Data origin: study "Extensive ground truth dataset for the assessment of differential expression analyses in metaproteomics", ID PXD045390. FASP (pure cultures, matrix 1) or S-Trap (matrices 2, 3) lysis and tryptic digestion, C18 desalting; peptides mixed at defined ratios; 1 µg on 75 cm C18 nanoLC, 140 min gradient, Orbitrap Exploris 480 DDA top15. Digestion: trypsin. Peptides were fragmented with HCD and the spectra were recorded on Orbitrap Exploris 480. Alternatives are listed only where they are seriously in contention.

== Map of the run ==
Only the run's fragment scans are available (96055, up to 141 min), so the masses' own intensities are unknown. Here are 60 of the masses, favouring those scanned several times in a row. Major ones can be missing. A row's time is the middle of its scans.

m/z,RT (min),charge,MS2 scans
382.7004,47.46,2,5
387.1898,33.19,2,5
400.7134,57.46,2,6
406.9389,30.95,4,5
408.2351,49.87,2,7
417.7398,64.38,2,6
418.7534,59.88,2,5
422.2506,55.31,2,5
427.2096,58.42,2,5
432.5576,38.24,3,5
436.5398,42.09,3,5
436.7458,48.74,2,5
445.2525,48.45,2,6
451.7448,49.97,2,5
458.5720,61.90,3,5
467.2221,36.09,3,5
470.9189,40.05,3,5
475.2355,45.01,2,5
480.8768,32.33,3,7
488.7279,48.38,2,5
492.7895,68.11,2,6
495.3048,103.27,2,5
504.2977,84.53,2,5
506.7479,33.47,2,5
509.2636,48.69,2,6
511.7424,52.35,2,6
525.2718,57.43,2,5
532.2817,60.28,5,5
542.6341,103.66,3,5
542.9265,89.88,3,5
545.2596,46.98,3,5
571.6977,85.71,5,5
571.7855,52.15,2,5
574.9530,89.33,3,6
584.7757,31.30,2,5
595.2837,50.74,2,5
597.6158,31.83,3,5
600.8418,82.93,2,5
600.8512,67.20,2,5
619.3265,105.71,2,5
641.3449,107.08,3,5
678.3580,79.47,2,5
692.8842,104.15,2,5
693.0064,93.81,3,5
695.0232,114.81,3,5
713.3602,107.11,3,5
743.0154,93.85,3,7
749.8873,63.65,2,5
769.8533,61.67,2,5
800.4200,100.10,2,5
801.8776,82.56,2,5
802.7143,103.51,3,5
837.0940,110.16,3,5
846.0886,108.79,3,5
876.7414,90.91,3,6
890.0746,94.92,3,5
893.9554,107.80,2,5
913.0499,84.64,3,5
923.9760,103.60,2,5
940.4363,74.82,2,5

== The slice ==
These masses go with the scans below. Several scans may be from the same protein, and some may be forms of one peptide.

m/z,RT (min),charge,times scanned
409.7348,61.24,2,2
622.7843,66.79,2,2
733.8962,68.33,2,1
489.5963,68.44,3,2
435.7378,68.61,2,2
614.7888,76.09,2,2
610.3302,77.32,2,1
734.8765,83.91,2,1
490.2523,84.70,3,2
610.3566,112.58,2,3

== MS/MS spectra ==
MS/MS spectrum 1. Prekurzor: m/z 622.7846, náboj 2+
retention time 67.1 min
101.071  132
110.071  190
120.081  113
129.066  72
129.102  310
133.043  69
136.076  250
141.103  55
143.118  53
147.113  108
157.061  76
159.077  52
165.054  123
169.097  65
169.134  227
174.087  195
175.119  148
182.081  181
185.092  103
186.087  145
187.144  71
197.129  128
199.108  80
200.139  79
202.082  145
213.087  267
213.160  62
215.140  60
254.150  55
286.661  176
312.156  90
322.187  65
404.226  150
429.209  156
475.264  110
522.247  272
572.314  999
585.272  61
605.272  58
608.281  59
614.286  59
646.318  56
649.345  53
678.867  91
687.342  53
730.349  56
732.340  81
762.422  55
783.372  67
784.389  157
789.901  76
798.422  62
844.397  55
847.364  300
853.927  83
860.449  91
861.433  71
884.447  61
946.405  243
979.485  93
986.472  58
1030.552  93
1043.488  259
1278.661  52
Sequence: NSPVDFYM[+15.9949]QK 99%
Protein: 3,4-dihydroxy-2-butanone 4-phosphate synthase (ribA, Q1MKK2, Rhizobium johnstonii)
Assignments: Imm-Q at 101.07; Imm-F at 120.08; y1-H2O at 129.10; Imm-Y at 136.08; y1 at 147.11; a2 at 174.09; b2 at 202.08; internal PVD at 312.16; y8(2+) at 522.25; y4 at 585.27; y5 at 732.34; y6-CH4SO at 783.37; y6 at 847.36; y8-CH4SO at 979.49; y8 at 1043.49
Likely also present: AKNDPGFNTLAIHAGAQPDPATGAR (4+), giving y1 at 175.12; b2 at 200.14; y4 at 404.23; b4 at 429.21; y5 at 475.26; y6 at 572.31; y7 at 687.34; b7 at 730.35; b8 at 844.40

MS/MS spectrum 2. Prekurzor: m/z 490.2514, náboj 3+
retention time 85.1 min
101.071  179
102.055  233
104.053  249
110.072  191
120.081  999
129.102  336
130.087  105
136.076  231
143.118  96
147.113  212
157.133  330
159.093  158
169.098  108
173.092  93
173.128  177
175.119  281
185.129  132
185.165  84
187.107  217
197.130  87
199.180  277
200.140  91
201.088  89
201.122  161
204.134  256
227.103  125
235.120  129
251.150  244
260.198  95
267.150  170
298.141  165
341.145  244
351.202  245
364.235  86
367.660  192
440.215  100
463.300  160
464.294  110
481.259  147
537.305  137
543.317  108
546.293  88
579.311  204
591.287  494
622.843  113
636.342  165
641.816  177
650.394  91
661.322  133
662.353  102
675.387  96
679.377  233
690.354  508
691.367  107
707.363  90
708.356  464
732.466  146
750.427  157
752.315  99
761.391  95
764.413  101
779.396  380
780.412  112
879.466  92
Sequence: LHPENVAEDLFGK 99%
Protein: 3,4-dihydroxy-2-butanone 4-phosphate synthase (ribA, Q1MKK2, Rhizobium johnstonii)
Assignments: Imm-E at 102.06; Imm-H at 110.07; Imm-F at 120.08; y1-H2O at 129.10; y1-NH3 at 130.09; y1 at 147.11; y2-NH3 at 187.11; y2 at 204.13; b2 at 251.15; internal PEN at 341.15; y3 at 351.20; internal PENV at 440.22; y5 at 579.31; b5 at 591.29; b6 at 690.35; y6 at 708.36; b7 at 761.39; y7 at 779.40

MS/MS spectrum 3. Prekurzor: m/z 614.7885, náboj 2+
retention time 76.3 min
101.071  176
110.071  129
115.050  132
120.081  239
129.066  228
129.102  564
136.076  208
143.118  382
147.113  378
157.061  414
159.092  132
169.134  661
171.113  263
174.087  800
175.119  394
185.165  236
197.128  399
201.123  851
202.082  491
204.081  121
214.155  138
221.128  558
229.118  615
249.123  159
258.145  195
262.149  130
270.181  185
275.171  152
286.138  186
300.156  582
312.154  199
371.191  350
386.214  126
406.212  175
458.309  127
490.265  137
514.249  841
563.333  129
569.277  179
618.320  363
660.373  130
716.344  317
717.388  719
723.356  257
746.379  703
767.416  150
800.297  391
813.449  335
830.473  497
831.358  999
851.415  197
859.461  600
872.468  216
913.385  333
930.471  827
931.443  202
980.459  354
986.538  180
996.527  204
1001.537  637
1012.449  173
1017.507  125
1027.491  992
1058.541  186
Against scan 1, the neutral mass is about 15.99 Da lighter. The peaks in common include that scan's b2 and y1. Shifted by that mass, divided by the ion's charge: scan 1's y4 to 569.28, y5 to 716.34, y8 to 1027.49, y8(2+) to 514.25.
Sequence: NSPVDFYMQK 99%
Protein: 3,4-dihydroxy-2-butanone 4-phosphate synthase (ribA, Q1MKK2, Rhizobium johnstonii)
Assignments: Imm-Q at 101.07; Imm-F at 120.08; y1-H2O at 129.10; Imm-Y at 136.08; y1 at 147.11; a2 at 174.09; b2 at 202.08; y2-NH3 at 258.15; y2 at 275.17; internal PVD at 312.15; y3 at 406.21; y8(2+) at 514.25; y4 at 569.28; y5 at 716.34; y8 at 1027.49
Likely also present: DIAALQQEVSR (2+), giving y1 at 175.12; b2 at 229.12; y2 at 262.15; b3 at 300.16; b4 at 371.19; y4 at 490.27; y5 at 618.32; y6 at 746.38; y7 at 859.46; y9 at 1001.54

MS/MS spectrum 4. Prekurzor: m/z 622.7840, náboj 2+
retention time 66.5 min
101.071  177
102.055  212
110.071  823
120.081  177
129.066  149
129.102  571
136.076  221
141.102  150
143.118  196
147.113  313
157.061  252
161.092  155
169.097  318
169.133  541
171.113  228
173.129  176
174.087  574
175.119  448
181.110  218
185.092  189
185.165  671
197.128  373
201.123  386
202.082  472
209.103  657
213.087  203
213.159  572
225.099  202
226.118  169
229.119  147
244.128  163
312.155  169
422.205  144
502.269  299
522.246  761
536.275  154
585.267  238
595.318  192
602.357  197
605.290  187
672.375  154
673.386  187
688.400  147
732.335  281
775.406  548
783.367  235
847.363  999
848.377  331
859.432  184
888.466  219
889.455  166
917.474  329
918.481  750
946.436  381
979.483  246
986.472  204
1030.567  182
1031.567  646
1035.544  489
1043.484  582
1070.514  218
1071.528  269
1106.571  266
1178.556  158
The same precursor as scan 1. The peaks in common include that scan's b2, y1, y4, y5, y6, y8 and y8(2+).
Sequence: NSPVDFYM[+15.9949]QK 99%
Protein: 3,4-dihydroxy-2-butanone 4-phosphate synthase (ribA, Q1MKK2, Rhizobium johnstonii)
Assignments: Imm-Q at 101.07; Imm-F at 120.08; y1-H2O at 129.10; Imm-Y at 136.08; y1 at 147.11; a2 at 174.09; b2 at 202.08; internal PVD at 312.16; y3 at 422.21; y8(2+) at 522.25; y4 at 585.27; y5 at 732.34; y6-CH4SO at 783.37; y6 at 847.36; y7 at 946.44; y8-CH4SO at 979.48; y8 at 1043.48

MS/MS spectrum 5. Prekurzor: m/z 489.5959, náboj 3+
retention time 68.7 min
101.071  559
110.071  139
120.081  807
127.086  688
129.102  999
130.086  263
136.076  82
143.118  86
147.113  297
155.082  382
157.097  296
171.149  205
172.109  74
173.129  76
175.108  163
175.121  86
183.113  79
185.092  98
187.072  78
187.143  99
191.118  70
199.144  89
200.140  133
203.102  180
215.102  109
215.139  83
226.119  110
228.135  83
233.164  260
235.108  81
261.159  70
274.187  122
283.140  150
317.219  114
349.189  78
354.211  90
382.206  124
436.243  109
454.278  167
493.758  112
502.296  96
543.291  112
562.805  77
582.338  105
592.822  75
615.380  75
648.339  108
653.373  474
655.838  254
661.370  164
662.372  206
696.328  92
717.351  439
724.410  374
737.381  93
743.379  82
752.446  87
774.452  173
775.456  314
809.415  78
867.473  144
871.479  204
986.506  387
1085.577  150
Sequence: GPQVVDFAAQHGLK 99%
Protein: 3,4-dihydroxy-2-butanone 4-phosphate synthase (ribA, Q1MKK2, Rhizobium johnstonii)
Assignments: Imm-Q at 101.07; Imm-H at 110.07; Imm-F at 120.08; a2 at 127.09; y1-H2O at 129.10; y1-NH3 at 130.09; y1 at 147.11; b2 at 155.08; internal VV-CO at 171.15; internal VV at 199.14; internal QV-CO at 200.14; internal VD at 215.10; internal PQ at 226.12; internal QV at 228.14; b3 at 283.14; y3 at 317.22; a4 at 354.21; b4 at 382.21; y8(2+) at 436.24; y4 at 454.28; y9(2+) at 493.76; y10(2+) at 543.29; y5 at 582.34; y11(2+) at 592.82; y12-NH3(2+) at 648.34; y6 at 653.37; y7 at 724.41; b7 at 743.38; y8 at 871.48; y9 at 986.51; y10 at 1085.58

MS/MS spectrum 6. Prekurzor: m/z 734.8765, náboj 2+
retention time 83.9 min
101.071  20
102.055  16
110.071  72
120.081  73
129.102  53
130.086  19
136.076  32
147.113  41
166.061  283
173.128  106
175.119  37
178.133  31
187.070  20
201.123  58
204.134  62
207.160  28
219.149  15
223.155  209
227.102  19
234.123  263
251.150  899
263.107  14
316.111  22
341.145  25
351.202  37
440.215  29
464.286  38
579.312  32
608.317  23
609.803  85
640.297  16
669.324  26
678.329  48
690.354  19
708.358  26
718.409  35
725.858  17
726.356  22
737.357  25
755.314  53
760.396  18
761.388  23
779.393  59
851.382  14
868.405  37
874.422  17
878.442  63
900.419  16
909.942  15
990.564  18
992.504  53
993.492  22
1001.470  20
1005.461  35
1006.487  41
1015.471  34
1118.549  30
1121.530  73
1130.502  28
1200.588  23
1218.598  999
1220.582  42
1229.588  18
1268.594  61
Same neutral mass as scan 2, at another charge. Recurring here: scan 2's b6, b7, y1, y2, y3, y5, y6 and y7.
Sequence: LHPENVAEDLFGK 99%
Protein: 3,4-dihydroxy-2-butanone 4-phosphate synthase (ribA, Q1MKK2, Rhizobium johnstonii)
Assignments: Imm-E at 102.06; Imm-H at 110.07; Imm-F at 120.08; y1-H2O at 129.10; y1-NH3 at 130.09; y1 at 147.11; y2 at 204.13; a2 at 223.16; internal PE at 227.10; b2 at 251.15; internal PEN at 341.15; y3 at 351.20; internal PENV at 440.22; y4 at 464.29; y5 at 579.31; y11(2+) at 609.80; internal PENVAE at 640.30; y12-H2O(2+) at 669.32; y12(2+) at 678.33; b6 at 690.35; y6 at 708.36; prec-NH3(2+) at 726.36; b7 at 761.39; y7 at 779.39; y9 at 992.50; b9 at 1005.46; b10 at 1118.55; y11-H2O at 1200.59; y11 at 1218.60
Likely also present: ADEAAAGFDKVETYEAFQSR (3+), giving y1 at 175.12; b2 at 187.07; b3 at 316.11; y5 at 608.32; y6 at 737.36; y7 at 900.42; y8 at 1001.47; y9 at 1130.50

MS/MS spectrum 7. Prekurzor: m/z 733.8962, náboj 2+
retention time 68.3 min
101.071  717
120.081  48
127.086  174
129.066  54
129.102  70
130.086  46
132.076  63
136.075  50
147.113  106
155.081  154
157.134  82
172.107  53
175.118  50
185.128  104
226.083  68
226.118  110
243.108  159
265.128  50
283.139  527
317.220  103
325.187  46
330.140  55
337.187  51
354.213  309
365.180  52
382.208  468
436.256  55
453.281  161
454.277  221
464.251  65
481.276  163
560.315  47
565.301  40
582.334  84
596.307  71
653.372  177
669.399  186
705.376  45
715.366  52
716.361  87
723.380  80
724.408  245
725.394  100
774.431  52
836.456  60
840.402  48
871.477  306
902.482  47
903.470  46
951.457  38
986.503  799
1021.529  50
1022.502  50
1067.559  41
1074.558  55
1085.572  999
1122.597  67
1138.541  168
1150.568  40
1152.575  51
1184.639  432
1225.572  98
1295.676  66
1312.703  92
Same neutral mass as scan 5, in a different charge state and at about the same time. Shared peaks include scan 5's y3, y4, y5, y6, y7, y8, y9 and y10.
Sequence: GPQVVDFAAQHGLK 90%
Protein: 3,4-dihydroxy-2-butanone 4-phosphate synthase (ribA, Q1MKK2, Rhizobium johnstonii)
Assignments: Imm-Q at 101.07; Imm-F at 120.08; a2 at 127.09; y1-H2O at 129.10; y1-NH3 at 130.09; y1 at 147.11; b2 at 155.08; internal PQ at 226.12; b3-H2O at 265.13; b3 at 283.14; y3 at 317.22; internal PQV at 325.19; a4 at 354.21; b4-NH3 at 365.18; b4 at 382.21; a5 at 453.28; y4 at 454.28; b5-NH3 at 464.25; b5 at 481.28; y5 at 582.33; b6 at 596.31; y6 at 653.37; y13(2+) at 705.38; y7 at 724.41; y8 at 871.48; y9 at 986.50; y10-H2O at 1067.56; y10 at 1085.57; b11 at 1150.57; y11 at 1184.64; y12-NH3 at 1295.68; y12 at 1312.70

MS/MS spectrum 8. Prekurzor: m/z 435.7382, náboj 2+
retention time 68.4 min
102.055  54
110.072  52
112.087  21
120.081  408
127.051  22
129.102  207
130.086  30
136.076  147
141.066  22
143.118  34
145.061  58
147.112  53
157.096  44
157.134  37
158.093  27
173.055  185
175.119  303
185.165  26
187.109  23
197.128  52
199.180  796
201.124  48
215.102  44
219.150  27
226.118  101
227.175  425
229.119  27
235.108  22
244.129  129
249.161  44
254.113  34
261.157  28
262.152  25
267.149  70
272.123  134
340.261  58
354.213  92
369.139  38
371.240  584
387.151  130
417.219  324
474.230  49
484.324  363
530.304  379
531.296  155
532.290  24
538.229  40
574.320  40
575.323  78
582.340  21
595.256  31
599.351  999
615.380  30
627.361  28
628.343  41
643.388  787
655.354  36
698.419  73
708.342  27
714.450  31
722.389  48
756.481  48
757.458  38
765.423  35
Sequence: DGVDIPVR 99%
Protein: 3,4-dihydroxy-2-butanone 4-phosphate synthase (ribA, Q1MKK2, Rhizobium johnstonii)
Assignments: Imm-R-NH3 at 112.09; a2 at 145.06; y1-NH3 at 158.09; b2 at 173.06; y1 at 175.12; a3 at 244.13; b3-H2O at 254.11; b3 at 272.12; y3-NH3 at 354.21; b4-H2O at 369.14; y3 at 371.24; b4 at 387.15; y4 at 484.32; y5 at 599.35; y6 at 698.42
Likely also present: LIIIGNAR (2+), giving b2 at 227.18; b3 at 340.26; y4 at 417.22; y5 at 530.30; y6 at 643.39

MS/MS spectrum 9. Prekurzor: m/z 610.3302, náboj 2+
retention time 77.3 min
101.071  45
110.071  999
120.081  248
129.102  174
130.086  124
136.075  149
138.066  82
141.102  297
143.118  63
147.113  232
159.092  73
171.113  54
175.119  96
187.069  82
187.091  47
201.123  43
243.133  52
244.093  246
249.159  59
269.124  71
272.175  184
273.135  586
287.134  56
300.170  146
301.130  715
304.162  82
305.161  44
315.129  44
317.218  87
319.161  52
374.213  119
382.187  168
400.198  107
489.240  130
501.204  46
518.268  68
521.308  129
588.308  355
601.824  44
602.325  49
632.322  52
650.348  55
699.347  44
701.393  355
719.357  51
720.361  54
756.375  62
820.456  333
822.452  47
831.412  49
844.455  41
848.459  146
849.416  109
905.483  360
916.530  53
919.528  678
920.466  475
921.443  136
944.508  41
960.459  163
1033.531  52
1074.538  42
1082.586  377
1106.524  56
Sequence: HYVGLEGFGIK 99%
Protein: 3,4-dihydroxy-2-butanone 4-phosphate synthase (ribA, Q1MKK2, Rhizobium johnstonii)
Assignments: Imm-H at 110.07; Imm-F at 120.08; y1-H2O at 129.10; y1-NH3 at 130.09; Imm-Y at 136.08; internal GL-CO at 143.12; y1 at 147.11; internal GL at 171.11; internal LE at 243.13; a2 at 273.14; b2 at 301.13; y3 at 317.22; b3-H2O at 382.19; b3 at 400.20; y5 at 521.31; y6 at 650.35; b6 at 699.35; b7 at 756.38; y8 at 820.46; y9 at 919.53; b9 at 960.46; y10 at 1082.59
Likely also present: ADGAGFIVDAAGR (2+), giving y1 at 175.12; b3 at 244.09; b4 at 315.13; y4 at 374.21; y5 at 489.24; y6 at 588.31; y7 at 701.39; y8 at 848.46; y9 at 905.48

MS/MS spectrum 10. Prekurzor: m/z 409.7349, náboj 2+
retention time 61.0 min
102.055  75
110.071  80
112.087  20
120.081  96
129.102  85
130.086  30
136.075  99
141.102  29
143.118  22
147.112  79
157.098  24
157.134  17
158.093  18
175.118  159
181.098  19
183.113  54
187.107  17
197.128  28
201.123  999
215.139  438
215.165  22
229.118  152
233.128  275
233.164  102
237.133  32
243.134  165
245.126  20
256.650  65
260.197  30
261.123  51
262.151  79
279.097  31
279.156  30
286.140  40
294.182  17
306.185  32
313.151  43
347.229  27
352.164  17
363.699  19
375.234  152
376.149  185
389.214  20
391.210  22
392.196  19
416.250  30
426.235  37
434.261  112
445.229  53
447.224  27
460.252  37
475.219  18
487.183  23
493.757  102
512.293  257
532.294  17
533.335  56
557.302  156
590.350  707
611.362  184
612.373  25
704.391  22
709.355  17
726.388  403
Sequence: DLGVSSIK 99%
Protein: 3,4-dihydroxy-2-butanone 4-phosphate synthase (ribA, Q1MKK2, Rhizobium johnstonii)
Assignments: y1-H2O at 129.10; y1-NH3 at 130.09; y1 at 147.11; a2 at 201.12; b2 at 229.12; y2 at 260.20; b3 at 286.14; y3 at 347.23; y4-H2O at 416.25; y4 at 434.26; y5 at 533.34; y6 at 590.35
Likely also present: IEPYDVHLSR (3+), giving y1 at 175.12; b2 at 243.13; y2 at 262.15; y3 at 375.23; y4 at 512.29; y5 at 611.36; y6 at 726.39

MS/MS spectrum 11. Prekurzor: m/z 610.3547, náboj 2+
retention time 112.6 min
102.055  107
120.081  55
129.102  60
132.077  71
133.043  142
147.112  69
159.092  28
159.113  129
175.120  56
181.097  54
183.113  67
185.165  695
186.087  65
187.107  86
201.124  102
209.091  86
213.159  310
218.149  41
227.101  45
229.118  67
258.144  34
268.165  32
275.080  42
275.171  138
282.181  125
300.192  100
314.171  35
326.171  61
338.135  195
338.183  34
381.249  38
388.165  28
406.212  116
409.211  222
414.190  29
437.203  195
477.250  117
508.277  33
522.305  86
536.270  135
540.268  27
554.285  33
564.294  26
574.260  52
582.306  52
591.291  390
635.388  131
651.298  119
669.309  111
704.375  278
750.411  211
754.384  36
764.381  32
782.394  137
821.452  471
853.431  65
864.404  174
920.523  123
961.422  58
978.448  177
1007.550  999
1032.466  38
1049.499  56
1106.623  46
Sequence: LVSVADLIAYR 99%
Protein: 3,4-dihydroxy-2-butanone 4-phosphate synthase (ribA, Q1MKK2, Rhizobium johnstonii)
Assignments: internal VS-CO at 159.11; y1 at 175.12; a2 at 185.17; internal VS at 187.11; internal DL-CO at 201.12; b2 at 213.16; internal DL at 229.12; internal SVA at 258.14; b3-H2O at 282.18; b3 at 300.19; y2 at 338.18; b4-H2O at 381.25; y4 at 522.31; y5 at 635.39; y6 at 750.41; y7 at 821.45; y8 at 920.52; y9 at 1007.55; y10 at 1106.62
Likely also present: EPEVVDLANC[+57.0215]LNAMGAK (3+), giving y1 at 147.11; y2 at 218.15; b2 at 227.10; y3 at 275.17; y4 at 406.21; y5 at 477.25; b5 at 554.29; y6 at 591.29; b6 at 669.31; y7 at 704.38; b7 at 782.39; b8 at 853.43; y8 at 864.40; y9 at 978.45

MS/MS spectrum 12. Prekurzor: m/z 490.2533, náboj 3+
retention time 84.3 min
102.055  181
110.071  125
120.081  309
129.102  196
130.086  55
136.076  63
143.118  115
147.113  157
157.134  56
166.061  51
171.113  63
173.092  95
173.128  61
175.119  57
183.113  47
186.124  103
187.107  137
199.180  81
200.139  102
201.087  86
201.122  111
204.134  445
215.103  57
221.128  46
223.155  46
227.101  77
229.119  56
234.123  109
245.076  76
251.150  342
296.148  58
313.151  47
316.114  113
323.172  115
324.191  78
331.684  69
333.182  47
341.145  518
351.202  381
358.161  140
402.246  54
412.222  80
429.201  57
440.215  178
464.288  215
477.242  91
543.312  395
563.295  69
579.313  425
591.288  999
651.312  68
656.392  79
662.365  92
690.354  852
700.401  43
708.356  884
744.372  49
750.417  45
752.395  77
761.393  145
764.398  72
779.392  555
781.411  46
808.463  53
Same neutral mass as scan 6, in a different charge state and at about the same time. Recurring here: that scan's b7, y1, y2, y3, y4, y5, y6 and y7.
Sequence: LHPENVAEDLFGK 99%
Protein: 3,4-dihydroxy-2-butanone 4-phosphate synthase (ribA, Q1MKK2, Rhizobium johnstonii)
Assignments: Imm-E at 102.06; Imm-H at 110.07; Imm-F at 120.08; y1-H2O at 129.10; y1-NH3 at 130.09; internal VA-CO at 143.12; y1 at 147.11; internal VA at 171.11; internal AE-CO at 173.09; y2-H2O at 186.12; y2-NH3 at 187.11; internal AE at 201.09; internal DL-CO at 201.12; y2 at 204.13; a2 at 223.16; internal PE at 227.10; internal DL at 229.12; internal ED at 245.08; b2 at 251.15; b5(2+) at 296.15; internal AED at 316.11; internal PEN at 341.15; y3 at 351.20; internal EDL at 358.16; internal PENV at 440.22; y4 at 464.29; b4 at 477.24; a5 at 563.30; y5 at 579.31; b5 at 591.29; a6 at 662.37; b6 at 690.35; y6 at 708.36; b7-NH3 at 744.37; b7 at 761.39; y7 at 779.39

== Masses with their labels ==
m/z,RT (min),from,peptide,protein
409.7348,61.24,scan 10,DLGVSSIK,ribA
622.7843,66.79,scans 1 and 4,NSPVDFYM[+15.9949]QK,ribA
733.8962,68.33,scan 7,GPQVVDFAAQHGLK,ribA
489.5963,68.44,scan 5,GPQVVDFAAQHGLK,ribA
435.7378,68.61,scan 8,DGVDIPVR,ribA
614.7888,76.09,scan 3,NSPVDFYMQK,ribA
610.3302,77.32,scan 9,HYVGLEGFGIK,ribA
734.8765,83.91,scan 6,LHPENVAEDLFGK,ribA
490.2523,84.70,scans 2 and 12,LHPENVAEDLFGK,ribA
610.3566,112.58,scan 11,LVSVADLIAYR,ribA

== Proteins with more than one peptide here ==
- Scans 1, 2, 3, 4, 5, 6, 7, 8, 9, 10, 11 and 12: 7 peptides of 3,4-dihydroxy-2-butanone 4-phosphate synthase (ribA, Q1MKK2, Rhizobium johnstonii). These scans cover residues 177-201, 247-277, 335-342 and 350-360 of its 367 residues.